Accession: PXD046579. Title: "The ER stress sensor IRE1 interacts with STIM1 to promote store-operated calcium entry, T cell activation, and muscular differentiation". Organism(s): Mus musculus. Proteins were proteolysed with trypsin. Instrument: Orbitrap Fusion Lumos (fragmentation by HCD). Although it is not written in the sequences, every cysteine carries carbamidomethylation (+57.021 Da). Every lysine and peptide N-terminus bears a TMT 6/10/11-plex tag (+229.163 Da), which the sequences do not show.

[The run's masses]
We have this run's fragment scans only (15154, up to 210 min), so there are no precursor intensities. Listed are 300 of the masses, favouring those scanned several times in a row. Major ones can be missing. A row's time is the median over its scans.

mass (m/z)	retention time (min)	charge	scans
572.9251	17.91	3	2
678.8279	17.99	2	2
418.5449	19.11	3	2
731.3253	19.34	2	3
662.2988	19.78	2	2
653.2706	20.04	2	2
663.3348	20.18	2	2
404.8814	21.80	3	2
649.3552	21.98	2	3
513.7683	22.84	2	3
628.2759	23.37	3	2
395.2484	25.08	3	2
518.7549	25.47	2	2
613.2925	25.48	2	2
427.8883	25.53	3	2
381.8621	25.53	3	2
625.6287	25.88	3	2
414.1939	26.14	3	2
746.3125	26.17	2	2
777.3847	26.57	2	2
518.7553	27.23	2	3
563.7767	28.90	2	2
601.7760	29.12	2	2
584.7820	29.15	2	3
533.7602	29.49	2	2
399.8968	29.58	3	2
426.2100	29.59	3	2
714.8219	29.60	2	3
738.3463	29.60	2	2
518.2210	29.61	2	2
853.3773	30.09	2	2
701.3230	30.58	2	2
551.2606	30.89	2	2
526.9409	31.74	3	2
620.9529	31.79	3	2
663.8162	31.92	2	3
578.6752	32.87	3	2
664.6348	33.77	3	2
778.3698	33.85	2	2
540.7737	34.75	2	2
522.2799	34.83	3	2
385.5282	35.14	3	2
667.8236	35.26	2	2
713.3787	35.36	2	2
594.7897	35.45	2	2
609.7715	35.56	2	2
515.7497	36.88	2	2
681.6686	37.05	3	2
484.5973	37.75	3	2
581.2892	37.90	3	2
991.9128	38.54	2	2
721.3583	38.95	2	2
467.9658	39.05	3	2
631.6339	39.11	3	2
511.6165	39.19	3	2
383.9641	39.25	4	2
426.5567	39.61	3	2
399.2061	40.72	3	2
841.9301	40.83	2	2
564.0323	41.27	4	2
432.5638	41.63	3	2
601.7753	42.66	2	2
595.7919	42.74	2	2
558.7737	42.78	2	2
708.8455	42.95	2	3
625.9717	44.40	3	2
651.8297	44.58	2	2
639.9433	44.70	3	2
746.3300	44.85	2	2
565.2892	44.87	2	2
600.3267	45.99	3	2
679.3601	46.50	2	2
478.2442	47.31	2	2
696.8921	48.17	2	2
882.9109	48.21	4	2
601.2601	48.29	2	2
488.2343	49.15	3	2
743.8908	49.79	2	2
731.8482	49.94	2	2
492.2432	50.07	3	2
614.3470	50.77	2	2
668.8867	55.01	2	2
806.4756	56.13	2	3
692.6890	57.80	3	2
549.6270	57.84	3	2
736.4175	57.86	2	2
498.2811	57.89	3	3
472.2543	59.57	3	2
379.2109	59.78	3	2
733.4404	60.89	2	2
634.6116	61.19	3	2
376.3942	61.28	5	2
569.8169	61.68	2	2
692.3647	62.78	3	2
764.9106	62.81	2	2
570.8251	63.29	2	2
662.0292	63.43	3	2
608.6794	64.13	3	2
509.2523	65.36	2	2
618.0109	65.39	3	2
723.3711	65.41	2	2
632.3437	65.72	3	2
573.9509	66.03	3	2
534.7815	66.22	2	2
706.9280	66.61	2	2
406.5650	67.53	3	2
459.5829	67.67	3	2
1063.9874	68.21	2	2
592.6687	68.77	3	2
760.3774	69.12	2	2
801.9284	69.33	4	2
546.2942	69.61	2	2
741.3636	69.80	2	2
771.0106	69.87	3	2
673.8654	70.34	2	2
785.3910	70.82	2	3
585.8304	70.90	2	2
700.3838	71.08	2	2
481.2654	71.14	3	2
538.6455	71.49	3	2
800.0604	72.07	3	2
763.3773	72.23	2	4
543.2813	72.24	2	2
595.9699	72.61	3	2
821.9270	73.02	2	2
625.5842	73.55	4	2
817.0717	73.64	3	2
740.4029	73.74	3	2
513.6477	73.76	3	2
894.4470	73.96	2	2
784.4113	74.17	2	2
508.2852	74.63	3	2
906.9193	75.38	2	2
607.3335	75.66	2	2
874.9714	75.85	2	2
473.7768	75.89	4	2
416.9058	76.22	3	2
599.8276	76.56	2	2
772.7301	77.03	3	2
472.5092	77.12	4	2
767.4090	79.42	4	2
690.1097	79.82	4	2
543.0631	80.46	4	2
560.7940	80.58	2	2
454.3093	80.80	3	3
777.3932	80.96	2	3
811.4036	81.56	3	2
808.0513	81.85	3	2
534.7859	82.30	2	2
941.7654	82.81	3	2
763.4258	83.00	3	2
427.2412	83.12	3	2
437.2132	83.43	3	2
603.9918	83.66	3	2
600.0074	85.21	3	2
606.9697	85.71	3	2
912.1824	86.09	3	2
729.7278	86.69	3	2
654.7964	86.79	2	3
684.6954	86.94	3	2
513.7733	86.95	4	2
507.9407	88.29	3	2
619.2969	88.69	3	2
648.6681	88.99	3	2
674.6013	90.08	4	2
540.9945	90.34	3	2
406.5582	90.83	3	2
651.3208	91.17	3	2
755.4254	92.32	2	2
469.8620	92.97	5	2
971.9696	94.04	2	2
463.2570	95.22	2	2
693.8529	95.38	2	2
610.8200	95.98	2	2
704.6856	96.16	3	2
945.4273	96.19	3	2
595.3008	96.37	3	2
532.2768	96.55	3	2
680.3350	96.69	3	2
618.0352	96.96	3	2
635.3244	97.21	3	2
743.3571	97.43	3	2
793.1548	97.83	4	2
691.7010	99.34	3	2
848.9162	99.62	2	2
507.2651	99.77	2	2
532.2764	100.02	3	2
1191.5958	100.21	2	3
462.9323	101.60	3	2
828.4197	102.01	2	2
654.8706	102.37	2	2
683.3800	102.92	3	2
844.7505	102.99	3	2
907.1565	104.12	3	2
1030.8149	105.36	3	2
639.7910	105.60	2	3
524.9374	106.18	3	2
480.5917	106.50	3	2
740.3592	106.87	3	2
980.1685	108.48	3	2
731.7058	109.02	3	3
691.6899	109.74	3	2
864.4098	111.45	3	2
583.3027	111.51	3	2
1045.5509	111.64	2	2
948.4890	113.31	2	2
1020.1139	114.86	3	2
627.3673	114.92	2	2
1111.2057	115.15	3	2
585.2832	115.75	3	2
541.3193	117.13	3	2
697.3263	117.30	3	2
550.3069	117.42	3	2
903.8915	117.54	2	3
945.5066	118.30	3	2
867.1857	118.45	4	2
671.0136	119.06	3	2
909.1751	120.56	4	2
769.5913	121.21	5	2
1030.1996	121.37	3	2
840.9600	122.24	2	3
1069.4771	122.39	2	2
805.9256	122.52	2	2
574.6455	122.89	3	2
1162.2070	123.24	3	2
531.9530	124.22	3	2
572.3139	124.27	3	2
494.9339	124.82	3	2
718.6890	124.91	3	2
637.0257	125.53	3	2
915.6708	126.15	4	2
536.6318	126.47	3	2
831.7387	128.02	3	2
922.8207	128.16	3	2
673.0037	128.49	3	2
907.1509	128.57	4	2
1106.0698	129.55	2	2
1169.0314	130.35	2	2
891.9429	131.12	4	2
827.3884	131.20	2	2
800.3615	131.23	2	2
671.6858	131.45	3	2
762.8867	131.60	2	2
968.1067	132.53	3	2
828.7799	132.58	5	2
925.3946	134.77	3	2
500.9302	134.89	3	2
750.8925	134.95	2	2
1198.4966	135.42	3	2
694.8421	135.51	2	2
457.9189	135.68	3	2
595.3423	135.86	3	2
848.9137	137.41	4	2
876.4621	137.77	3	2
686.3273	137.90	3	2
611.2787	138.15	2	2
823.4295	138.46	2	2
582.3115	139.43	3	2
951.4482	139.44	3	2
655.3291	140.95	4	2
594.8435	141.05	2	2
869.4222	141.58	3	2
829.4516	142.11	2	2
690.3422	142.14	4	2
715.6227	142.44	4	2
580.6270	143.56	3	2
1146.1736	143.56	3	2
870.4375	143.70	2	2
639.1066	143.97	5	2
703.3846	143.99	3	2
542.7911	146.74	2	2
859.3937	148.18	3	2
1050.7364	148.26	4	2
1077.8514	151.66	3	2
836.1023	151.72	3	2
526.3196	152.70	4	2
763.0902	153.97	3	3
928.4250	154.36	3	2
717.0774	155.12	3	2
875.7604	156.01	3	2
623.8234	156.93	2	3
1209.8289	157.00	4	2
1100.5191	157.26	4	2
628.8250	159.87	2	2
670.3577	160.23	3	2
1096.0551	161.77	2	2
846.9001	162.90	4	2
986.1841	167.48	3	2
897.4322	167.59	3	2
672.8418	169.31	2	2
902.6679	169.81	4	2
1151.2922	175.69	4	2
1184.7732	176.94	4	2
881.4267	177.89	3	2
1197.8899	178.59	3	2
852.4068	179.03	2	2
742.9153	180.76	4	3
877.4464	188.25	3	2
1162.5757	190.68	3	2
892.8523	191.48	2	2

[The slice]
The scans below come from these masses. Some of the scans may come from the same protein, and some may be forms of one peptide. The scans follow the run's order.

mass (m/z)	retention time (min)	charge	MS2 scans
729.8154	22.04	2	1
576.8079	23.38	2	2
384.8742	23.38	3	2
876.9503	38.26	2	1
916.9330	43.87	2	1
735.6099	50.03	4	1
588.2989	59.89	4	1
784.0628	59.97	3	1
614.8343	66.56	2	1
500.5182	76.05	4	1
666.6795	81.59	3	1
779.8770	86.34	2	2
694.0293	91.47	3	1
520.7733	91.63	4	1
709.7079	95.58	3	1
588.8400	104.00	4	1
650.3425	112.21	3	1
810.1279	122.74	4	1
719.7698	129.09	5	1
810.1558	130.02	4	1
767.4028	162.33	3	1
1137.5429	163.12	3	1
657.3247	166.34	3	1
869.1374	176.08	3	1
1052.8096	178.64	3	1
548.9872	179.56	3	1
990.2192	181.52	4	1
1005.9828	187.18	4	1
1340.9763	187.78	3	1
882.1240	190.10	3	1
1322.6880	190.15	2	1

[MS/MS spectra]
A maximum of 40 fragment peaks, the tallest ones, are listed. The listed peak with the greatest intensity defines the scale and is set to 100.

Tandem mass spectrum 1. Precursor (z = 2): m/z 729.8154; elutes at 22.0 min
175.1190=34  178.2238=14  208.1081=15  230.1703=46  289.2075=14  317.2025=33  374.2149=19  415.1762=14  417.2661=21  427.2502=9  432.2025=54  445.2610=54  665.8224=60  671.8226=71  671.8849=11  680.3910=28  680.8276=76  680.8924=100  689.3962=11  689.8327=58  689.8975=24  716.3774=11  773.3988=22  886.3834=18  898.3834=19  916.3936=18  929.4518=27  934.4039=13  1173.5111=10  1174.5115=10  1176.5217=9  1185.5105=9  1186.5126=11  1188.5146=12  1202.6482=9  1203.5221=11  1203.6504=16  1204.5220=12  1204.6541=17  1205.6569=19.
Sequence: SQPSSGSS(+79.97)PCR
P(correct): 90%
Next best: SQPSSGS(+79.97)SPCR - 10%
Source protein: Actin filament-associated protein 1 (Afap1, Q80YS6)
Fragment ions, taking the likeliest candidate: [(175.1190, "y1"), (230.1703, "whole tag"), (289.2075, "a1"), (317.2025, "b1"), (415.1762, "y3-NH3"), (417.2661, "a2"), (427.2502, "b2-H2O"), (432.2025, "y3"), (445.2610, "b2"), (680.8276, "p-H3PO4^2+"), (716.3774, "b5"), (773.3988, "b6"), (916.3936, "y9-H3PO4"), (929.4518, "b8-H3PO4")]

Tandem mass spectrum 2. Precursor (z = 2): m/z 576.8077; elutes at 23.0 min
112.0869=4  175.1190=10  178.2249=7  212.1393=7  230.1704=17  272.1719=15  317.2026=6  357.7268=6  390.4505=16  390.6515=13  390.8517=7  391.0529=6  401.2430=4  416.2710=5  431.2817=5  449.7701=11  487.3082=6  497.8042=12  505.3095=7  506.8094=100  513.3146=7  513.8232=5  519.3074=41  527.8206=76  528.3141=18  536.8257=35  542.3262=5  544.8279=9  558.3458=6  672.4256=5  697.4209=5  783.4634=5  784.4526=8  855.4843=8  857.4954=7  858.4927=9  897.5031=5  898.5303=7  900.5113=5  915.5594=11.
Sequence: SVAARS(+79.97)PR
P(correct): 99%
Next best: none in contention
Source protein: DNA polymerase alpha subunit B (Pola2, P33611)
Fragment ions: [(112.0869, "imm(R-NH3)"), (175.1190, "y1"), (230.1704, "whole tag"), (272.1719, "y2"), (317.2026, "b1"), (357.7268, "b5^2+"), (416.2710, "b2"), (487.3082, "b3"), (527.8206, "p-H3PO4^2+"), (558.3458, "b4"), (697.4209, "b5-NH3"), (783.4634, "b6-H3PO4")]

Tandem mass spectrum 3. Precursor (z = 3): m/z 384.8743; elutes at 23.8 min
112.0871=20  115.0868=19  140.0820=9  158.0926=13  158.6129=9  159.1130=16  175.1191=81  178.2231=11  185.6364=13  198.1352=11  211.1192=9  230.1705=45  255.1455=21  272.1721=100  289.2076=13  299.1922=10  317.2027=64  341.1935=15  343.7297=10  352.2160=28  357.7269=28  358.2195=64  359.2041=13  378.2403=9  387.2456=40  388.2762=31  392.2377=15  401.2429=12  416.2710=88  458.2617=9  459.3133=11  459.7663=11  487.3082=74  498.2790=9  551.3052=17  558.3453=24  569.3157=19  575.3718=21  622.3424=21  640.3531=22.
Same neutral mass as scan 2, in a different charge state. The peaks in common include scan 2's b1, b2, b3, b4, b5^2+, y1 and y2.
Sequence: SVAARS(+79.97)PR
P(correct): 99%
Next best: none in contention
Source protein: DNA polymerase alpha subunit B (Pola2, P33611)
Fragment ions: [(112.0871, "imm(R-NH3)"), (158.0926, "y1-NH3"), (175.1191, "y1"), (230.1705, "whole tag"), (255.1455, "y2-NH3"), (272.1721, "y2"), (289.2076, "a1"), (317.2027, "b1"), (341.1935, "y3-H3PO4"), (352.2160, "p-H3PO4^3+"), (357.7269, "b5^2+"), (388.2762, "a2"), (392.2377, "b6-H3PO4^2+"), (416.2710, "b2"), (459.3133, "a3"), (487.3082, "b3"), (558.3453, "b4")]

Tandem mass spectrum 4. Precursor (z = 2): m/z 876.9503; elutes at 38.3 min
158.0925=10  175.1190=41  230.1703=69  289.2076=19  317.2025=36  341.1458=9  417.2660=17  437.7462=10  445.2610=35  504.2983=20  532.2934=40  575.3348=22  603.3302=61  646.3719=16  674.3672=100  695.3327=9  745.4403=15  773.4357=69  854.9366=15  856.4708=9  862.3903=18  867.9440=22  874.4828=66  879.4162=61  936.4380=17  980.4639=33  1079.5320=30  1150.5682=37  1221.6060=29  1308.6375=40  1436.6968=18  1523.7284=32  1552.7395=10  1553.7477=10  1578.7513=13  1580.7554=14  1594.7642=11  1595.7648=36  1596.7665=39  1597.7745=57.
Sequence: SQSAAVTPSSSTSSAR
P(correct): 99%
Next best: none in contention
Source protein: Proteasomal ubiquitin receptor ADRM1 (Adrm1, Q9JKV1)
Fragment ions: [(158.0925, "y1-NH3"), (175.1190, "y1"), (230.1703, "whole tag"), (289.2076, "a1"), (317.2025, "b1"), (417.2660, "a2"), (445.2610, "b2"), (504.2983, "a3"), (532.2934, "b3"), (575.3348, "a4"), (603.3302, "b4"), (646.3719, "a5"), (674.3672, "b5"), (695.3327, "y7"), (745.4403, "a6"), (773.4357, "b6"), (856.4708, "b7-H2O"), (862.3903, "y9-NH3"), (867.9440, "p-H2O^2+"), (874.4828, "b7"), (879.4162, "y9"), (980.4639, "y10"), (1079.5320, "y11"), (1150.5682, "y12"), (1221.6060, "y13"), (1308.6375, "y14"), (1436.6968, "y15")]

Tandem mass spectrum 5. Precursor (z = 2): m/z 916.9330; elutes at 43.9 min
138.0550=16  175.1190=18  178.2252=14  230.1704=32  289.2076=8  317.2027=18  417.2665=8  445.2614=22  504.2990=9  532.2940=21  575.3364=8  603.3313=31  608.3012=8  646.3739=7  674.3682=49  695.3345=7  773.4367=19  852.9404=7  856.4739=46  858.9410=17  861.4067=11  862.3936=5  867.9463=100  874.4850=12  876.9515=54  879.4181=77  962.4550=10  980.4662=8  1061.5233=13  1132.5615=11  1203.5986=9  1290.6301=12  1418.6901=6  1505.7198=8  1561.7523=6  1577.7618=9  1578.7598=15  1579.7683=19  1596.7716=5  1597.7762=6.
Against scan 4, the neutral mass is about 79.97 Da heavier. Shared peaks include that scan's b2, b3, b4, b5, b6, y1, y7 and y9.
Sequence: SQSAAVT(+79.97)PSSSTSSAR
P(correct): 95%
Next best: SQSAAVTPS(+79.97)SSTSSAR - 5%
Source protein: Proteasomal ubiquitin receptor ADRM1 (Adrm1, Q9JKV1)
Fragment ions, taking the likeliest candidate: [(175.1190, "y1"), (230.1704, "whole tag"), (289.2076, "a1"), (317.2027, "b1"), (417.2665, "a2"), (445.2614, "b2"), (504.2990, "a3"), (532.2940, "b3"), (575.3364, "a4"), (603.3313, "b4"), (608.3012, "y6"), (646.3739, "a5"), (674.3682, "b5"), (695.3345, "y7"), (773.4367, "b6"), (856.4739, "b7-H3PO4"), (861.4067, "y9-H2O"), (862.3936, "y9-NH3"), (867.9463, "p-H3PO4^2+"), (879.4181, "y9"), (962.4550, "y10-H3PO4"), (1061.5233, "y11-H3PO4"), (1132.5615, "y12-H3PO4"), (1203.5986, "y13-H3PO4"), (1290.6301, "y14-H3PO4"), (1418.6901, "y15-H3PO4")]

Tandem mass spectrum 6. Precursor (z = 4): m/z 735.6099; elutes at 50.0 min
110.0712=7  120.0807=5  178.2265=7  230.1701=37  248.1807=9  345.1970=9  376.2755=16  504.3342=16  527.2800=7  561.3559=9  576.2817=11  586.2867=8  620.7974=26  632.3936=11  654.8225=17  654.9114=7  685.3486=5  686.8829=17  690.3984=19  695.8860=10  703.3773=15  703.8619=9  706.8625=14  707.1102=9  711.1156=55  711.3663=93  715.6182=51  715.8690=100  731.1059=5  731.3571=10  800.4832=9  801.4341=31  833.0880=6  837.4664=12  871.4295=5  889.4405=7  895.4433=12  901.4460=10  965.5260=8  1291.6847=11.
Sequence: DSGSHSQSRS(+79.97)PGRPTQGAFGEQK
P(correct): 85%
Next best: none in contention
Source protein: Transcriptional activator GLI3 (Gli3, Q61602)
Fragment ions: [(110.0712, "imm(H)"), (120.0807, "imm(F)"), (230.1701, "whole tag"), (345.1970, "b1"), (376.2755, "y1"), (504.3342, "y2"), (576.2817, "b4"), (586.2867, "b9^2+"), (620.7974, "b10-H3PO4^2+"), (690.3984, "y4"), (711.1156, "p-H3PO4^4+"), (711.3663, "p-H3PO4^4+ M+1"), (731.1059, "p-H2O^4+"), (731.3571, "p-NH3^4+"), (801.4341, "y13^2+"), (837.4664, "y5"), (965.5260, "y7"), (1291.6847, "y10")]

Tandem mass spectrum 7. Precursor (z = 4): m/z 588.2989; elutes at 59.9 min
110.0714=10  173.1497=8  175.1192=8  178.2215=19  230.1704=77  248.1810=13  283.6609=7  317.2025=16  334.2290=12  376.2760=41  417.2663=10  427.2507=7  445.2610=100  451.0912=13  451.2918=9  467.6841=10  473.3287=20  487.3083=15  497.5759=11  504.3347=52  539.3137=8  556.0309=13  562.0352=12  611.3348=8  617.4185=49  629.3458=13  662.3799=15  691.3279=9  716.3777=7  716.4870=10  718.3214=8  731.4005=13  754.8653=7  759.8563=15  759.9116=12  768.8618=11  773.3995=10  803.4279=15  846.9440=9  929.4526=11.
Compared with scan 1, this peptide measures about 891.55 Da heavier. Recurring here: that scan's b1, b2, b5 and b6.
Sequence: SQPSSGSS(+79.97)PCRGHVLQK
P(correct): 80%
Next best: SQPSSGS(+79.97)SPCRGHVLQK - 15%
Source protein: Actin filament-associated protein 1 (Afap1, Q80YS6)
Fragment ions, taking the likeliest candidate: [(110.0714, "imm(H)"), (230.1704, "whole tag"), (317.2025, "b1"), (376.2760, "y1"), (417.2663, "a2"), (427.2507, "b2-H2O"), (445.2610, "b2"), (487.3083, "y2-NH3"), (504.3347, "y2"), (611.3348, "b4-H2O"), (617.4185, "y3"), (629.3458, "b4"), (662.3799, "y9^2+"), (716.3777, "b5"), (716.4870, "y4"), (768.8618, "b13-H3PO4^2+"), (773.3995, "b6"), (929.4526, "b8-H3PO4")]

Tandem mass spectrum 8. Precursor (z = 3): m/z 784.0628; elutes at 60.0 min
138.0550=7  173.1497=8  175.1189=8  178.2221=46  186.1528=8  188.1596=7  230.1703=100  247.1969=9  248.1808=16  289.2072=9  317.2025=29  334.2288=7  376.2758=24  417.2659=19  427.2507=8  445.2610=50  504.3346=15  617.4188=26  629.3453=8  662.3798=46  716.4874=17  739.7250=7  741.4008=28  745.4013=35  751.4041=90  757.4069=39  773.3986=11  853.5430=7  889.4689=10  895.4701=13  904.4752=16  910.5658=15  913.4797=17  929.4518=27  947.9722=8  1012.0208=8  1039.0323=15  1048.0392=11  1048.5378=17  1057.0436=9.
Against scan 1, this peptide measures about 891.55 Da heavier. Recurring here: that scan's b1, b2 and b6.
Sequence: SQPSSGSS(+79.97)PCRGHVLQK
P(correct): 85%
Next best: SQPSSGS(+79.97)SPCRGHVLQK - 10%
Source protein: Actin filament-associated protein 1 (Afap1, Q80YS6)
Fragment ions, taking the likeliest candidate: [(230.1703, "whole tag"), (289.2072, "a1"), (317.2025, "b1"), (376.2758, "y1"), (417.2659, "a2"), (427.2507, "b2-H2O"), (445.2610, "b2"), (504.3346, "y2"), (617.4188, "y3"), (629.3453, "b4"), (662.3798, "y9^2+"), (716.4874, "y4"), (745.4013, "a6"), (751.4041, "p-H3PO4^3+"), (773.3986, "b6"), (853.5430, "y5"), (904.4752, "y15-H3PO4^2+"), (910.5658, "y6"), (929.4518, "b8-H3PO4")]

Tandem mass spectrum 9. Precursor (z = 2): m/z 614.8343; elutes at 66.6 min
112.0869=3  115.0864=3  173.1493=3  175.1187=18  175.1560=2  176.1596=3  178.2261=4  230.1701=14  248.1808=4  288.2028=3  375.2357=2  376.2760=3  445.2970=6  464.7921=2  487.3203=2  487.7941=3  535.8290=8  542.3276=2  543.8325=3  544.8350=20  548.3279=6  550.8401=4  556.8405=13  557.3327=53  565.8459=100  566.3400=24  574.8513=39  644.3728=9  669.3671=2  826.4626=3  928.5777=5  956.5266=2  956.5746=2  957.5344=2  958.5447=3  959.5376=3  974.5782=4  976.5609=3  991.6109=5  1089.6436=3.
Sequence: TRSLS(+79.97)SLR
P(correct): 50%
Next best: TRS(+79.97)LSSLR - 45%
Source protein: FRY like transcription coactivator (Fryl, F8VQ05)
Fragment ions, taking the likeliest candidate: [(112.0869, "imm(R-NH3)"), (175.1187, "y1"), (230.1701, "whole tag"), (288.2028, "y2"), (375.2357, "y3"), (487.3203, "b2"), (557.3327, "b3-NH3"), (565.8459, "p-H3PO4^2+"), (644.3728, "y6-H3PO4"), (956.5746, "b7-H3PO4")]

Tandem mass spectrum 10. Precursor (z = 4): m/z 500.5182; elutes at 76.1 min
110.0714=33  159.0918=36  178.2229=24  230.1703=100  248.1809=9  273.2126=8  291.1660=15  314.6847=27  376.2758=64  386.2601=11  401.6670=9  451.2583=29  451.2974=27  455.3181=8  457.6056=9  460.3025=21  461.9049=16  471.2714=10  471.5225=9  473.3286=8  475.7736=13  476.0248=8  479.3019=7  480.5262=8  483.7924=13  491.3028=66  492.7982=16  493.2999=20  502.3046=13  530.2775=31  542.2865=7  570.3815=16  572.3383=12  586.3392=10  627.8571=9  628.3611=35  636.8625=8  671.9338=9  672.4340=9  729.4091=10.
Sequence: VPDSTYEM(+15.99)IGGLDK
P(correct): 90%
Next best: none in contention
Source protein: 26S proteasome regulatory subunit 8 (Psmc5, P62196)
Fragment ions: [(230.1703, "whole tag"), (376.2758, "y1"), (491.3028, "y2"), (628.3611, "b4"), (729.4091, "b5")]

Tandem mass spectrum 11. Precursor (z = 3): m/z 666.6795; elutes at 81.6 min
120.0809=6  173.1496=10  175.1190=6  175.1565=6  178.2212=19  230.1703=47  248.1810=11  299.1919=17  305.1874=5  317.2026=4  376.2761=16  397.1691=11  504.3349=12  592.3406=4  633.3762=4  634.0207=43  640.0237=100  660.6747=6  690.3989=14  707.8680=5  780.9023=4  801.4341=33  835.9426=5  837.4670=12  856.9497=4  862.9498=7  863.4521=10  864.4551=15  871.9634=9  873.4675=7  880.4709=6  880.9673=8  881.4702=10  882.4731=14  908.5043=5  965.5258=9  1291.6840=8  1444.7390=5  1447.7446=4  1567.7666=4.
Against scan 6, this peptide measures about 941.39 Da lighter. Shared peaks include that scan's y1, y2, y4, y5, y7, y10 and y13^2+.
Sequence: S(+79.97)PGRPTQGAFGEQK
P(correct): 99%
Next best: none in contention
Source protein: Transcriptional activator GLI3 (Gli3, Q61602)
Fragment ions: [(120.0809, "imm(F)"), (230.1703, "whole tag"), (305.1874, "b4-H3PO4^2+"), (376.2761, "y1"), (397.1691, "b1"), (504.3349, "y2"), (633.3762, "y3"), (634.0207, "p-H3PO4^3+"), (660.6747, "p-H2O^3+"), (690.3989, "y4"), (801.4341, "y13^2+"), (837.4670, "y5"), (908.5043, "y6"), (965.5258, "y7"), (1291.6840, "y10")]

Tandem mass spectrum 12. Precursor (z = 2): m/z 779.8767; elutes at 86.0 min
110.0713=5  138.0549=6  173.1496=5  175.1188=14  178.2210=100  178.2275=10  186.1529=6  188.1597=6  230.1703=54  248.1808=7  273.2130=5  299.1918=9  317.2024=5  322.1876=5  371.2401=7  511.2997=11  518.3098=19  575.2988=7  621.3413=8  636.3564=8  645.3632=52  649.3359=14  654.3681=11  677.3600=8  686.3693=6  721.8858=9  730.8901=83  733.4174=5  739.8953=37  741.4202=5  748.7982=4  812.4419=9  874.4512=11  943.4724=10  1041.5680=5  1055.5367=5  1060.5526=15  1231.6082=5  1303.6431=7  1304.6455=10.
Sequence: SGTSSPQS(+79.97)PVFR
P(correct): 99%
Next best: none in contention
Source protein: Actin filament-associated protein 1 (Afap1, Q80YS6)
Fragment ions: [(175.1188, "y1"), (230.1703, "whole tag"), (317.2024, "b1"), (322.1876, "y2"), (518.3098, "y4"), (621.3413, "a5"), (649.3359, "b5"), (730.8901, "p-H3PO4^2+"), (812.4419, "y7-H3PO4"), (874.4512, "b7"), (943.4724, "b8-H3PO4")]

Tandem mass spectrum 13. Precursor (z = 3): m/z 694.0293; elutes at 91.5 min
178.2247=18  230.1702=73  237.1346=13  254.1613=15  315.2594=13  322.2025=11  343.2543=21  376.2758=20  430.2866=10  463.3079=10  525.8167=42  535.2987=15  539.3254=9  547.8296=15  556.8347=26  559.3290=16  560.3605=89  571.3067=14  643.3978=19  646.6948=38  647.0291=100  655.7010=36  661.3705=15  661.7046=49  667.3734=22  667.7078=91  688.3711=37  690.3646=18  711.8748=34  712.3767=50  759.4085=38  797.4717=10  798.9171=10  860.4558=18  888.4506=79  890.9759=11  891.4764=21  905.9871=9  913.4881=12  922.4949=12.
Sequence: LSEEAEPRPTT(+79.97)PSK
P(correct): 98%
Next best: none in contention
Source protein: Serine/threonine-protein kinase 10 (Stk10, O55098)
Fragment ions: [(230.1702, "whole tag"), (254.1613, "int PR"), (315.2594, "a1"), (322.2025, "y4-H3PO4^2+"), (343.2543, "b1"), (376.2758, "y1"), (430.2866, "b2"), (463.3079, "y2"), (547.8296, "y8-H3PO4^2+"), (559.3290, "b3"), (560.3605, "y3"), (571.3067, "b8^2+"), (643.3978, "y4-H3PO4"), (661.3705, "p-H3PO4^3+"), (688.3711, "b4"), (711.8748, "b11-H3PO4^2+"), (712.3767, "b11-H3PO4^2+ M+1"), (759.4085, "b5"), (860.4558, "a6"), (888.4506, "b6")]

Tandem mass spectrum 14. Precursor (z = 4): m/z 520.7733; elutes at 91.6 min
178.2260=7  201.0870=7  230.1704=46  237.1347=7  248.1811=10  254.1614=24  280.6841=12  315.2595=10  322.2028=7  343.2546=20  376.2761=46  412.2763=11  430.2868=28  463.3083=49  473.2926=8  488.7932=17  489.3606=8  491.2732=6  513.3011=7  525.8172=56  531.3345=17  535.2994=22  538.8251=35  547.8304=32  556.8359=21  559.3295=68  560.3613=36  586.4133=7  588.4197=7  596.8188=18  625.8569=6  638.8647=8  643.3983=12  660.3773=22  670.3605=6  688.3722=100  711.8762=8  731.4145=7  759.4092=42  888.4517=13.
The same neutral mass as scan 13, in a different charge state and at about the same time. Recurring here: that scan's b2, b3, b4, b5, b6, y1, y2 and y3.
Sequence: LSEEAEPRPTT(+79.97)PSK
P(correct): 95%
Next best: none in contention
Source protein: Serine/threonine-protein kinase 10 (Stk10, O55098)
Fragment ions: [(201.0870, "int EA"), (230.1704, "whole tag"), (254.1614, "int PR"), (280.6841, "y3^2+"), (315.2595, "a1"), (322.2028, "y4-H3PO4^2+"), (343.2546, "b1"), (376.2761, "y1"), (412.2763, "b2-H2O"), (430.2868, "b2"), (463.3083, "y2"), (531.3345, "a3"), (547.8304, "y8-H3PO4^2+"), (559.3295, "b3"), (560.3613, "y3"), (596.8188, "y8^2+"), (643.3983, "y4-H3PO4"), (660.3773, "a4"), (670.3605, "b10^2+"), (688.3722, "b4"), (711.8762, "b11-H3PO4^2+"), (731.4145, "a5"), (759.4092, "b5"), (888.4517, "b6")]

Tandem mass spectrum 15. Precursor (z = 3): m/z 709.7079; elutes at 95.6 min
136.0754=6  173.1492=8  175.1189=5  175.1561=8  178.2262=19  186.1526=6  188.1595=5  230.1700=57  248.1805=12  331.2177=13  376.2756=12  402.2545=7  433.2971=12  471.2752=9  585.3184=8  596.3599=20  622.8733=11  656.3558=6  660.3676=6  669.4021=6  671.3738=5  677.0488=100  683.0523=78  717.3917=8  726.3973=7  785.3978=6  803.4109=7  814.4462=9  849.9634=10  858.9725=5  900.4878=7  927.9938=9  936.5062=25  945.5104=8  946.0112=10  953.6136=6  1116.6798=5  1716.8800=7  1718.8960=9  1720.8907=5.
Sequence: TAS(+79.97)NAEQYKYGK
P(correct): 99%
Next best: none in contention
Source protein: Actin filament-associated protein 1 (Afap1, Q80YS6)
Fragment ions: [(136.0754, "imm(Y)"), (230.1700, "whole tag"), (331.2177, "b1"), (376.2756, "y1"), (402.2545, "b2"), (433.2971, "y2"), (471.2752, "b3-H3PO4"), (585.3184, "b4-H3PO4"), (596.3599, "y3"), (622.8733, "y6^2+"), (656.3558, "b5-H3PO4"), (677.0488, "p-H3PO4^3+"), (717.3917, "b9-H3PO4^2+"), (785.3978, "b6-H3PO4"), (814.4462, "y10-H3PO4^2+"), (849.9634, "y11-H3PO4^2+"), (953.6136, "y4"), (1116.6798, "y5")]

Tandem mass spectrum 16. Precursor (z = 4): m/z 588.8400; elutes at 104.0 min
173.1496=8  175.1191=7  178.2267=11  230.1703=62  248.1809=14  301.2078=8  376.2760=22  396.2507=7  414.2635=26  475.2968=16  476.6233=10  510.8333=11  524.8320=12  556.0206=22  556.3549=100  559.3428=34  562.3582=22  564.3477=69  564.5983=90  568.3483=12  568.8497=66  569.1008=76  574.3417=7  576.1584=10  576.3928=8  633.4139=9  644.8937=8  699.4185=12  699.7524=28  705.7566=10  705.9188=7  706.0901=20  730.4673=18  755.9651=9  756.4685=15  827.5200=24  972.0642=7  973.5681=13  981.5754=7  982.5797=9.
Sequence: AAGYKVS(+79.97)PGRPPGSIK
P(correct): 99%
Next best: none in contention
Source protein: UPF0461 protein C5orf24 homolog (Q80X32)
Fragment ions: [(230.1703, "whole tag"), (301.2078, "b1"), (376.2760, "y1"), (414.2635, "y6^2+"), (475.2968, "b5^2+"), (524.8320, "b6^2+"), (559.3428, "b7-H3PO4^2+"), (564.3477, "p-H3PO4^4+"), (564.5983, "p-H3PO4^4+ M+1"), (576.3928, "y3"), (633.4139, "y4"), (730.4673, "y5"), (827.5200, "y6")]

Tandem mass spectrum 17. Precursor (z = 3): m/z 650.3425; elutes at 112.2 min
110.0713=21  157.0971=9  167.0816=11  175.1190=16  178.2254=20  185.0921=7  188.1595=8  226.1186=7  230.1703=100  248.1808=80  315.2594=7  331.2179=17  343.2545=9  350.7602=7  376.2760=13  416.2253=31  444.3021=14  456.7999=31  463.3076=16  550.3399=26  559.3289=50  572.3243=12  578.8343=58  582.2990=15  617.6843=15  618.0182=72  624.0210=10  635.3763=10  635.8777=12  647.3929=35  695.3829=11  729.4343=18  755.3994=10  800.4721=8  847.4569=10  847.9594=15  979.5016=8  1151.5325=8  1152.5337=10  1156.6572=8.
Sequence: IKPDEDLPS(+79.97)PGSR
P(correct): 98%
Next best: none in contention
Source protein: Transcriptional activator GLI3 (Gli3, Q61602)
Fragment ions: [(175.1190, "y1"), (230.1703, "whole tag"), (315.2594, "a1"), (343.2545, "b1"), (350.7602, "b2^2+"), (416.2253, "y4"), (456.7999, "b4^2+"), (578.8343, "b6^2+"), (582.2990, "y6-H3PO4"), (617.6843, "p-H3PO4^3+"), (635.3763, "b7^2+"), (635.8777, "b7^2+ M+1"), (695.3829, "y7-H3PO4"), (1151.5325, "y11-H3PO4"), (1152.5337, "y11-H3PO4 M+1"), (1156.6572, "b6")]

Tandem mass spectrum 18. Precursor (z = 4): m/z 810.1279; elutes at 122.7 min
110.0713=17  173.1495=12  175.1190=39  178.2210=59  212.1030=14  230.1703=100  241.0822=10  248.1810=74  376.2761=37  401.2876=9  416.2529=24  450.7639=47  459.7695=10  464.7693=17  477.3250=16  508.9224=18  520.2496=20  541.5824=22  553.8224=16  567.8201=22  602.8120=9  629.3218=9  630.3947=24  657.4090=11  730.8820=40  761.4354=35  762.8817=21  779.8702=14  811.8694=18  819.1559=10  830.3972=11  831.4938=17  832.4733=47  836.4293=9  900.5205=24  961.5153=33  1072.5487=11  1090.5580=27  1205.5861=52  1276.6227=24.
Sequence: EKDS(+79.97)PHM(+15.99)QDPNQADEEAMTQIIR
P(correct): 99%
Next best: none in contention
Source protein: Nuclear transcription factor Y subunit alpha (Nfya, P23708)
Fragment ions: [(110.0713, "imm(H)"), (175.1190, "y1"), (212.1030, "int PN"), (230.1703, "whole tag"), (401.2876, "y3"), (416.2529, "b3^2+"), (450.7639, "b4-H3PO4^2+"), (541.5824, "b9^3+"), (567.8201, "b6-H3PO4^2+"), (630.3947, "y5"), (761.4354, "y6"), (762.8817, "b9-H3PO4^2+"), (811.8694, "b9^2+"), (831.4938, "b3"), (832.4733, "y7"), (900.5205, "b4-H3PO4"), (961.5153, "y8"), (1072.5487, "y9-H2O"), (1090.5580, "y9"), (1205.5861, "y10"), (1276.6227, "y11")]

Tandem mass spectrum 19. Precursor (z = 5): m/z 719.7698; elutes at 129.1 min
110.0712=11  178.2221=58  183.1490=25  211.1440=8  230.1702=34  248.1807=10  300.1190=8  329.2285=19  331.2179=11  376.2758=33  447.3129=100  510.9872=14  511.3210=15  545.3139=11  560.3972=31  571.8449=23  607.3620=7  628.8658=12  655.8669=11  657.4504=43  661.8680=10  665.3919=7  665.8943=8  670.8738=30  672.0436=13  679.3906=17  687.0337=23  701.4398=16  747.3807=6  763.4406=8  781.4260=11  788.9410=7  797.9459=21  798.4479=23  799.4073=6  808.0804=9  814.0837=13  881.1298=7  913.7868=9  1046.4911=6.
Sequence: TPEKLDNTPAS(+79.97)PPRS(+79.97)PTEPSDTPIAK picked at isotope +1
P(correct): 40%
Next best: TPEKLDNTPAS(+79.97)PPRSPTEPSDT(+79.97)PIAK picked at isotope +1 - 20%; TPEKLDNTPAS(+79.97)PPRSPTEPS(+79.97)DTPIAK picked at isotope +1 - 10%; TPEKLDNTPAS(+79.97)PPRSPT(+79.97)EPSDTPIAK picked at isotope +1 - 10%
Source protein: Transforming acidic coiled-coil-containing protein 2 (Tacc2, Q9JJG0), if the peptide is right
Fragment ions, taking the likeliest candidate: [(183.1490, "int PI-CO"), (211.1440, "int PI"), (230.1702, "whole tag"), (300.1190, "int PSD"), (329.2285, "y4^2+"), (331.2179, "b1"), (376.2758, "y1"), (447.3129, "y2"), (560.3972, "y3"), (571.8449, "b6^2+"), (628.8658, "b7^2+"), (657.4504, "y4"), (670.8738, "b8-NH3^2+"), (679.3906, "b8^2+"), (763.4406, "b10^2+"), (797.9459, "b11-H3PO4^2+"), (798.4479, "b11-H3PO4^2+ M+1")]

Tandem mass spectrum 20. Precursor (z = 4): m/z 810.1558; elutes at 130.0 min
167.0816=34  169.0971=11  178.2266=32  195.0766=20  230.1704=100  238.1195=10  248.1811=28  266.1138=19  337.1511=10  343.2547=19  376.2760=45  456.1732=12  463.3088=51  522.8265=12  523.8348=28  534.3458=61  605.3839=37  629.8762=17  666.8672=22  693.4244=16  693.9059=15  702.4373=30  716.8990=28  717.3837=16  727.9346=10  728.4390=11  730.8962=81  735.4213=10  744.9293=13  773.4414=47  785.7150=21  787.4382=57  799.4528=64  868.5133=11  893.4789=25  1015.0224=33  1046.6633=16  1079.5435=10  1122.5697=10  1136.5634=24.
Sequence: IQMDEEKQIPDQDENPS(+79.97)PAASK
P(correct): 99%
Next best: none in contention
Source protein: Serine/threonine-protein kinase 10 (Stk10, O55098)
Fragment ions: [(169.0971, "int PA"), (230.1704, "whole tag"), (343.2547, "b1"), (376.2760, "y1"), (456.1732, "int PDQD"), (463.3088, "y2"), (534.3458, "y3"), (605.3839, "y4"), (666.8672, "b7^2+"), (702.4373, "y5"), (717.3837, "b4"), (730.8962, "b8^2+"), (787.4382, "b9^2+"), (868.5133, "y7-H3PO4"), (893.4789, "b11^2+"), (1015.0224, "b13^2+"), (1079.5435, "b14^2+"), (1136.5634, "b15^2+")]

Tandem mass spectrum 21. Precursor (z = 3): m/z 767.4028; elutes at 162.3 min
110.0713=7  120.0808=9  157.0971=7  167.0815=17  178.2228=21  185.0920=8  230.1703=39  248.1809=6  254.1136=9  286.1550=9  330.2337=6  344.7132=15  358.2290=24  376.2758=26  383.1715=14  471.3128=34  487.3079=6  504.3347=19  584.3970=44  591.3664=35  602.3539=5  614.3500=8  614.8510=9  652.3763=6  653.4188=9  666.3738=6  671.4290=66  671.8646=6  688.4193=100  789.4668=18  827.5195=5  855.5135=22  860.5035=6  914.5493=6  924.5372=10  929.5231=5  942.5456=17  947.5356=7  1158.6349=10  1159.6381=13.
Sequence: QLLSPSSFS(+79.97)PSATPSQK
P(correct): 85%
Next best: QLLSPSSFSPS(+79.97)ATPSQK - 10%
Source protein: DNA polymerase alpha subunit B (Pola2, P33611)
Fragment ions, taking the likeliest candidate: [(120.0808, "imm(F)"), (157.0971, "int SP-CO"), (167.0815, "int SP-H2O"), (185.0920, "int SP"), (230.1703, "whole tag"), (330.2337, "a1"), (344.7132, "y4^2+"), (358.2290, "b1"), (376.2758, "y1"), (471.3128, "b2"), (487.3079, "y2-NH3"), (504.3347, "y2"), (584.3970, "b3"), (591.3664, "y3"), (653.4188, "b4-H2O"), (671.4290, "b4"), (688.4193, "y4"), (789.4668, "y5"), (827.5195, "a6"), (855.5135, "b6"), (860.5035, "y6"), (914.5493, "a7"), (924.5372, "b7-H2O"), (929.5231, "y7-H2O"), (942.5456, "b7"), (947.5356, "y7"), (1158.6349, "b9-H3PO4"), (1159.6381, "b9-H3PO4 M+1")]

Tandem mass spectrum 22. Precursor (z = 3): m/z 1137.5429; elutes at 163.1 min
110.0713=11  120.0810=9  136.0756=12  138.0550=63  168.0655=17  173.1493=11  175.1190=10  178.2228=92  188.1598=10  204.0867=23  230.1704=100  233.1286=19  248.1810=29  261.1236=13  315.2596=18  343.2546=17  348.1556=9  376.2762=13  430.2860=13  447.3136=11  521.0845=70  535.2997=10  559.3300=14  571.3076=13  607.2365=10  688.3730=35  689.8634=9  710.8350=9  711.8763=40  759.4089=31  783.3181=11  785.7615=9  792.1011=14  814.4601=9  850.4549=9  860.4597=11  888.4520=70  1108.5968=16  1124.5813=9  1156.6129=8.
Compared with scan 13, the neutral mass is about 1330.54 Da heavier. Recurring here: that scan's b1, b2, b3, b4, b5, b6 and b8^2+.
Sequence: LSEEAEPRPTT(+79.97)PSKASNFFPYSSGDAS
P(correct): 75%
Next best: LSEEAEPRPT(+79.97)TPSKASNFFPYSSGDAS - 10%
Source protein: Serine/threonine-protein kinase 10 (Stk10, O55098)
Fragment ions, taking the likeliest candidate: [(120.0810, "imm(F)"), (136.0756, "imm(Y)"), (230.1704, "whole tag"), (315.2596, "a1"), (343.2546, "b1"), (348.1556, "int PYS"), (430.2860, "b2"), (559.3300, "b3"), (571.3076, "b8^2+"), (607.2365, "int PYSSGD"), (688.3730, "b4"), (711.8763, "b11-H3PO4^2+"), (759.4089, "b5"), (783.3181, "y8"), (814.4601, "int PSKASN"), (860.4597, "a6"), (888.4520, "b6"), (1124.5813, "b8-NH3")]

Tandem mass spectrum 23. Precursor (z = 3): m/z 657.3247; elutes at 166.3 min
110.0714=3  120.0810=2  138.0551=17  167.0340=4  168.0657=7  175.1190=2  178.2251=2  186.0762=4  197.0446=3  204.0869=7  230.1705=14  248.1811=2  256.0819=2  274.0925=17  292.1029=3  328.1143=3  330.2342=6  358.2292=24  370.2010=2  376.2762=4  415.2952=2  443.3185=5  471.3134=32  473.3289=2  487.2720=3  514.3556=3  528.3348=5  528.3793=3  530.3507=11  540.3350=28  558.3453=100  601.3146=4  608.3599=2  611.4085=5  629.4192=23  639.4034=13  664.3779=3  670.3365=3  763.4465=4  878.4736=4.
Sequence: QENS(+79.97)PNLDVYNVIR
P(correct): 90%
Next best: none in contention
Source protein: Layilin (Layn, Q8C351)
Fragment ions: [(175.1190, "y1"), (230.1705, "whole tag"), (330.2342, "a1"), (358.2292, "b1"), (487.2720, "b2"), (601.3146, "b3"), (664.3779, "y5"), (670.3365, "b4-H3PO4"), (763.4465, "y6"), (878.4736, "y7")]

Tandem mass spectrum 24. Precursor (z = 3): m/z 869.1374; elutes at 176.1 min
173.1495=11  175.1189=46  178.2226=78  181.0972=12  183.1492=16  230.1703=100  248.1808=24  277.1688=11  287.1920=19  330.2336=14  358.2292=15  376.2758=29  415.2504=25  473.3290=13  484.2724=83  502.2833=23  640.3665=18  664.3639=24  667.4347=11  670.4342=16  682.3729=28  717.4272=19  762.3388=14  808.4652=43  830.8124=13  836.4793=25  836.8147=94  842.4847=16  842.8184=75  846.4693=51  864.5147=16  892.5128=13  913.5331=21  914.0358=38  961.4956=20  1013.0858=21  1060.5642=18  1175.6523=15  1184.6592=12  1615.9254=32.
Sequence: GAGSPT(+79.97)PLPTKVDEATSGLIR
P(correct): 55%
Next best: GAGS(+79.97)PTPLPTKVDEATSGLIR - 40%
Source protein: BRD4-interacting chromatin-remodeling complex-associated protein (Bicra, F8VPZ9)
Fragment ions, taking the likeliest candidate: [(175.1189, "y1"), (230.1703, "whole tag"), (287.1920, "b1"), (330.2336, "a2"), (358.2292, "b2"), (415.2504, "b3"), (484.2724, "b4-H2O"), (502.2833, "b4"), (682.3729, "b6-H3PO4"), (717.4272, "y7"), (762.3388, "b6-H2O"), (808.4652, "y13^2+"), (836.4793, "p-H3PO4^3+"), (846.4693, "y8"), (892.5128, "b8-H3PO4"), (913.5331, "y15^2+"), (914.0358, "y15^2+ M+1"), (961.4956, "y9"), (1060.5642, "y10"), (1615.9254, "y13")]

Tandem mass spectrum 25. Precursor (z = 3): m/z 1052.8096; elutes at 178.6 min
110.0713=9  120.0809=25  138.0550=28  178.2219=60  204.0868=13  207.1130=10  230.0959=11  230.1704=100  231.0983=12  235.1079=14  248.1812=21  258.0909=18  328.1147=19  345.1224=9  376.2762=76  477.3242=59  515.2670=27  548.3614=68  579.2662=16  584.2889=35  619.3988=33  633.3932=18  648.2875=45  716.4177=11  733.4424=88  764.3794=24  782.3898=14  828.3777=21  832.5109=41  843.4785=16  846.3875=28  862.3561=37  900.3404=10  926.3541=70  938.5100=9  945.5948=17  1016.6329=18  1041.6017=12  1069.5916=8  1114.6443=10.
Sequence: M(+15.99)SDS(+79.97)PTPCSGSSFEDTEALVNAATK
P(correct): 85%
Next best: none in contention
Source protein: Transforming acidic coiled-coil-containing protein 2 (Tacc2, Q9JJG0)
Fragment ions: [(120.0809, "imm(F)"), (207.1130, "int SF-CO"), (230.0959, "int PC-CO"), (230.1704, "whole tag"), (231.0983, "int TE"), (235.1079, "int SF"), (258.0909, "int PC"), (345.1224, "int PCS"), (376.2762, "y1"), (477.3242, "y2"), (515.2670, "b3-CH4SO"), (548.3614, "y3"), (579.2662, "b3"), (619.3988, "y4"), (648.2875, "b4-H3PO4"), (716.4177, "y5-NH3"), (733.4424, "y5"), (832.5109, "y6"), (846.3875, "b6-H3PO4"), (926.3541, "b6-H2O"), (945.5948, "y7"), (1016.6329, "y8")]

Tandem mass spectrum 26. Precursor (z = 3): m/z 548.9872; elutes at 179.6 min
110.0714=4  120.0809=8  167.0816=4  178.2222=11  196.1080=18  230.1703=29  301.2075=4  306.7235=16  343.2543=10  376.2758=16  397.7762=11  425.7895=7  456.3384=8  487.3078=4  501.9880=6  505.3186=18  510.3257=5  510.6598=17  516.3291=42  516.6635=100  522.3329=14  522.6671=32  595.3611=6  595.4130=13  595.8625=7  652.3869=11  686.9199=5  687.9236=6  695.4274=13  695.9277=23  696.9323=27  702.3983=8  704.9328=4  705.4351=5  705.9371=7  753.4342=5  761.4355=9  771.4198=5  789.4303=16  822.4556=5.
Sequence: ILRLS(+79.97)TFEK
P(correct): 99%
Next best: none in contention
Source protein: Serine/threonine-protein kinase 10 (Stk10, O55098)
Fragment ions: [(120.0809, "imm(F)"), (230.1703, "whole tag"), (306.7235, "b3^2+"), (343.2543, "b1"), (376.2758, "y1"), (397.7762, "b5-H3PO4^2+"), (456.3384, "b2"), (487.3078, "y2-H2O"), (505.3186, "y2"), (516.3291, "p-H3PO4^3+"), (595.4130, "b3-NH3"), (652.3869, "y3"), (753.4342, "y4"), (822.4556, "y5-H3PO4")]

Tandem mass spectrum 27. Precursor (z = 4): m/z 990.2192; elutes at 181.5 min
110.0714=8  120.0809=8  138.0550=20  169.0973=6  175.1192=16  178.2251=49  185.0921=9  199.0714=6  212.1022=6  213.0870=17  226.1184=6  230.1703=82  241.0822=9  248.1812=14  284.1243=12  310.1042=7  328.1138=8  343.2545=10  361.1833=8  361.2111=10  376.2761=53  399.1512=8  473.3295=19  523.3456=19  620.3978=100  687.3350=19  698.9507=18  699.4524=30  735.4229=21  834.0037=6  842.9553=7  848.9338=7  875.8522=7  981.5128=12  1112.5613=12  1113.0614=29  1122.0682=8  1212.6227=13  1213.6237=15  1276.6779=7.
Sequence: MQES(+79.97)PKLSQQSYNFDPDACEESLDPFK
P(correct): 75%
Next best: MQESPKLS(+79.97)QQSYNFDPDACEESLDPFK - 10%; MQESPKLSQQS(+79.97)YNFDPDACEESLDPFK - 5%
Source protein: Transforming acidic coiled-coil-containing protein 2 (Tacc2, Q9JJG0)
Fragment ions, taking the likeliest candidate: [(120.0809, "imm(F)"), (230.1703, "whole tag"), (284.1243, "int PDA"), (328.1138, "int DPD"), (361.2111, "b1"), (376.2761, "y1"), (399.1512, "int DPDA"), (523.3456, "y2"), (620.3978, "y3"), (687.3350, "b4-H3PO4"), (735.4229, "y4"), (842.9553, "b11-H3PO4^2+"), (981.5128, "b13-H3PO4^2+"), (1112.5613, "b15-H3PO4^2+"), (1113.0614, "b15-H3PO4^2+ M+1")]

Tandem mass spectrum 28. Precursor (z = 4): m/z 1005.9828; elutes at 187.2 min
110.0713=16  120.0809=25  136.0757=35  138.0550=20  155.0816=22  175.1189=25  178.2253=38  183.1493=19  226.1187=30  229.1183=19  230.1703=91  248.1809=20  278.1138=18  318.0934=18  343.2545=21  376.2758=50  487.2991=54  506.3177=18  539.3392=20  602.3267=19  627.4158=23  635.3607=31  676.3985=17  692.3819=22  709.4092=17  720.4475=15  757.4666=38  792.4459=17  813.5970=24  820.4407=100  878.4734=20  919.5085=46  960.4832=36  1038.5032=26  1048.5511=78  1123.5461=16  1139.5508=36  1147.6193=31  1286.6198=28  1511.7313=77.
Sequence: IYEGQVEVNGGEYNVESIDGQPGAFTCYLDAGLAR
P(correct): 90%
Next best: none in contention
Source protein: Large ribosomal subunit protein uL18 (Rpl5, P47962)
Fragment ions: [(120.0809, "imm(F)"), (136.0757, "imm(Y)"), (155.0816, "int PG"), (175.1189, "y1"), (226.1187, "int QP"), (229.1183, "int VE"), (230.1703, "whole tag"), (278.1138, "int YN"), (343.2545, "b1"), (487.2991, "y5"), (506.3177, "b2"), (602.3267, "y6"), (635.3607, "b3"), (692.3819, "b4"), (792.4459, "a5"), (820.4407, "b5"), (878.4734, "y8"), (919.5085, "b6"), (1038.5032, "y9"), (1048.5511, "b7"), (1139.5508, "y10"), (1147.6193, "b8"), (1286.6198, "y11"), (1511.7313, "y14")]

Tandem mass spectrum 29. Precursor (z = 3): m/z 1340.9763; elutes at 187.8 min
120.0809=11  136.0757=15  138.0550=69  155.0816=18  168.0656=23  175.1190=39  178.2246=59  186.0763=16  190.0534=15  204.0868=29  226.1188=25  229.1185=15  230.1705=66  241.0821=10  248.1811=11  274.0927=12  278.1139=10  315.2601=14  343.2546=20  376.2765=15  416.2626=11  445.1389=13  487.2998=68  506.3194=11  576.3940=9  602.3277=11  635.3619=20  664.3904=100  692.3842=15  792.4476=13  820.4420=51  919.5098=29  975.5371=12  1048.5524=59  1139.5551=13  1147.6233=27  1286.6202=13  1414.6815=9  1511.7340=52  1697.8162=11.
Same neutral mass as scan 28, at another charge. The peaks in common include that scan's b7, b8, y1, y5, y6, y10, y11 and y14.
Sequence: IYEGQVEVNGGEYNVESIDGQPGAFTCYLDAGLAR
P(correct): 90%
Next best: none in contention
Source protein: Large ribosomal subunit protein uL18 (Rpl5, P47962)
Fragment ions: [(120.0809, "imm(F)"), (136.0757, "imm(Y)"), (155.0816, "int PG"), (175.1190, "y1"), (226.1188, "int QP"), (229.1185, "int VE"), (230.1705, "whole tag"), (278.1139, "int YN"), (315.2601, "a1"), (343.2546, "b1"), (416.2626, "y4"), (487.2998, "y5"), (506.3194, "b2"), (602.3277, "y6"), (635.3619, "b3"), (664.3904, "a4"), (692.3842, "b4"), (792.4476, "a5"), (820.4420, "b5"), (919.5098, "b6"), (1048.5524, "b7"), (1139.5551, "y10"), (1147.6233, "b8"), (1286.6202, "y11"), (1414.6815, "y13"), (1511.7340, "y14")]

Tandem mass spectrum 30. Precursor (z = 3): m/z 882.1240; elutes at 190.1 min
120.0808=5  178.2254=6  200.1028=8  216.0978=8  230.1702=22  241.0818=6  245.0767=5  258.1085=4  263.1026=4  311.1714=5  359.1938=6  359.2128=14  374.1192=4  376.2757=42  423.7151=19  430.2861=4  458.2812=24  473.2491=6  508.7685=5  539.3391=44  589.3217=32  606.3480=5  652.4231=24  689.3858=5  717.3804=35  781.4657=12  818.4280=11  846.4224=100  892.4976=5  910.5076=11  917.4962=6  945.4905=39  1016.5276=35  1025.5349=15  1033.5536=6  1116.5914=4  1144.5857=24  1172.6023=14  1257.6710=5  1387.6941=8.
Sequence: EVMQEVAQLSQFDEELYK
P(correct): 99%
Next best: none in contention
Source protein: Serine--tRNA ligase, cytoplasmic (Sars1, P26638)
Fragment ions: [(120.0808, "imm(F)"), (200.1028, "int AQ"), (216.0978, "int SQ"), (230.1702, "whole tag"), (245.0767, "int DE"), (258.1085, "int QE"), (263.1026, "int FD"), (359.2128, "b1"), (374.1192, "int DEE"), (376.2757, "y1"), (430.2861, "a2"), (458.2812, "b2"), (539.3391, "y2"), (589.3217, "b3"), (652.4231, "y3"), (689.3858, "a4"), (717.3804, "b4"), (781.4657, "y4"), (818.4280, "a5"), (846.4224, "b5"), (892.4976, "y5-H2O"), (910.5076, "y5"), (917.4962, "a6"), (945.4905, "b6"), (1016.5276, "b7"), (1025.5349, "y6"), (1116.5914, "a8"), (1144.5857, "b8"), (1172.6023, "y7"), (1257.6710, "b9"), (1387.6941, "y9")]

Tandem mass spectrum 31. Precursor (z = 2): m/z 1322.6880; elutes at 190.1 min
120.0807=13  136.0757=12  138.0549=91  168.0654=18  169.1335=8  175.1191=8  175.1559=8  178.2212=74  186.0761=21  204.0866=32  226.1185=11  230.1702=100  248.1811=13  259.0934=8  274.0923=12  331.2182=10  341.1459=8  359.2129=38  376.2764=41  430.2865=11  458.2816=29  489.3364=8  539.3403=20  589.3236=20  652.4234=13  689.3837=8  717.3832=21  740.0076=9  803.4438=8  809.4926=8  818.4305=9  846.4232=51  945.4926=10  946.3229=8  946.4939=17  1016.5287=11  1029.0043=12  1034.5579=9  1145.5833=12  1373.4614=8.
The same neutral mass as scan 30, at another charge and at about the same time. Shared peaks include scan 30's b3, b4, b5, b6, b7, y1, y2 and y3.
Sequence: EVMQEVAQLSQFDEELYK
P(correct): 99%
Next best: none in contention
Source protein: Serine--tRNA ligase, cytoplasmic (Sars1, P26638)
Fragment ions: [(120.0807, "imm(F)"), (136.0757, "imm(Y)"), (230.1702, "whole tag"), (331.2182, "a1"), (359.2129, "b1"), (376.2764, "y1"), (430.2865, "a2"), (458.2816, "b2"), (539.3403, "y2"), (589.3236, "b3"), (652.4234, "y3"), (689.3837, "a4"), (717.3832, "b4"), (818.4305, "a5"), (846.4232, "b5"), (945.4926, "b6"), (1016.5287, "b7")]

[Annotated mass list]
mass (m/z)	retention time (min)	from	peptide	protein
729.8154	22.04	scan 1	SQPSSGSS(+79.97)PCR (site uncertain)	Afap1
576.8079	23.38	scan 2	SVAARS(+79.97)PR	Pola2
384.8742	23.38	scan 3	SVAARS(+79.97)PR	Pola2
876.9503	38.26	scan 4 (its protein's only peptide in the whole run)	SQSAAVTPSSSTSSAR	Adrm1 (rests on one peptide)
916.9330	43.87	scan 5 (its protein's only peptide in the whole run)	SQSAAVT(+79.97)PSSSTSSAR (site uncertain)	Adrm1 (rests on one peptide)
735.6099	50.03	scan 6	DSGSHSQSRS(+79.97)PGRPTQGAFGEQK	Gli3
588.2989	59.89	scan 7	SQPSSGSS(+79.97)PCRGHVLQK (site uncertain)	Afap1
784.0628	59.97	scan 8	SQPSSGSS(+79.97)PCRGHVLQK (site uncertain)	Afap1
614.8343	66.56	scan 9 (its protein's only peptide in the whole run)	TRSLS(+79.97)SLR (site uncertain)	Fryl (rests on one peptide)
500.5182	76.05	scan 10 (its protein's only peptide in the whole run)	VPDSTYEM(+15.99)IGGLDK	Psmc5 (rests on one peptide)
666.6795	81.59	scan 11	S(+79.97)PGRPTQGAFGEQK	Gli3
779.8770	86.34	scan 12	SGTSSPQS(+79.97)PVFR	Afap1
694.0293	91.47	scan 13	LSEEAEPRPTT(+79.97)PSK	Stk10
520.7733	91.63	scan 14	LSEEAEPRPTT(+79.97)PSK	Stk10
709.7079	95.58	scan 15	TAS(+79.97)NAEQYKYGK	Afap1
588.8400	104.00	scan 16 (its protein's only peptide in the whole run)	AAGYKVS(+79.97)PGRPPGSIK	UPF0461 protein C5orf24 homolog (Q80X32) (rests on one peptide)
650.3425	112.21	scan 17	IKPDEDLPS(+79.97)PGSR	Gli3
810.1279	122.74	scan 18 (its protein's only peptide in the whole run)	EKDS(+79.97)PHM(+15.99)QDPNQADEEAMTQIIR	Nfya (rests on one peptide)
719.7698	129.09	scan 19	TPEKLDNTPAS(+79.97)PPRS(+79.97)PTEPSDTPIAK picked at isotope +1 (only a guess)	Tacc2, if the peptide is right
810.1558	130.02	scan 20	IQMDEEKQIPDQDENPS(+79.97)PAASK	Stk10
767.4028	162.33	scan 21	QLLSPSSFS(+79.97)PSATPSQK (site uncertain)	Pola2
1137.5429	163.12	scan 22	LSEEAEPRPTT(+79.97)PSKASNFFPYSSGDAS (site uncertain)	Stk10
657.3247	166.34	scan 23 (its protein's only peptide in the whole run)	QENS(+79.97)PNLDVYNVIR	Layn (rests on one peptide)
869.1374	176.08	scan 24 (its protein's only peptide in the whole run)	GAGSPT(+79.97)PLPTKVDEATSGLIR (site uncertain)	Bicra (rests on one peptide)
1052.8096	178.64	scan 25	M(+15.99)SDS(+79.97)PTPCSGSSFEDTEALVNAATK	Tacc2
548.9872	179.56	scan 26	ILRLS(+79.97)TFEK	Stk10
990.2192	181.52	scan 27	MQES(+79.97)PKLSQQSYNFDPDACEESLDPFK (site uncertain)	Tacc2
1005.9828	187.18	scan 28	IYEGQVEVNGGEYNVESIDGQPGAFTCYLDAGLAR	Rpl5
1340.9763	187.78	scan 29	IYEGQVEVNGGEYNVESIDGQPGAFTCYLDAGLAR	Rpl5
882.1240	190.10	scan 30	EVMQEVAQLSQFDEELYK	Sars1
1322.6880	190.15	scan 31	EVMQEVAQLSQFDEELYK	Sars1

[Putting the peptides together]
- Scans 1, 7, 8, 12 and 15: 4 peptides of Actin filament-associated protein 1 (Afap1, Q80YS6). These scans cover residues 547-558, 662-673 and 705-721 of its 731 residues.
- Scans 2, 3 and 21: 2 peptides of DNA polymerase alpha subunit B (Pola2, P33611). These scans cover residues 136-160 of its 600 residues.
- Scans 6, 11 and 17: 3 peptides of Transcriptional activator GLI3 (Gli3, Q61602). These scans cover residues 437-449 and 655-677 of its 1583 residues.
- Scans 13, 14, 20, 22 and 26: 4 peptides of Serine/threonine-protein kinase 10 (Stk10, O55098). These scans cover residues 9-17, 421-442 and 940-966 of its 966 residues.
- Scans 25 and 27: 2 peptides of Transforming acidic coiled-coil-containing protein 2 (Tacc2, Q9JJG0). These scans cover residues 549-575 and 768-792 of its 1149 residues. Scan 19 may belong here too.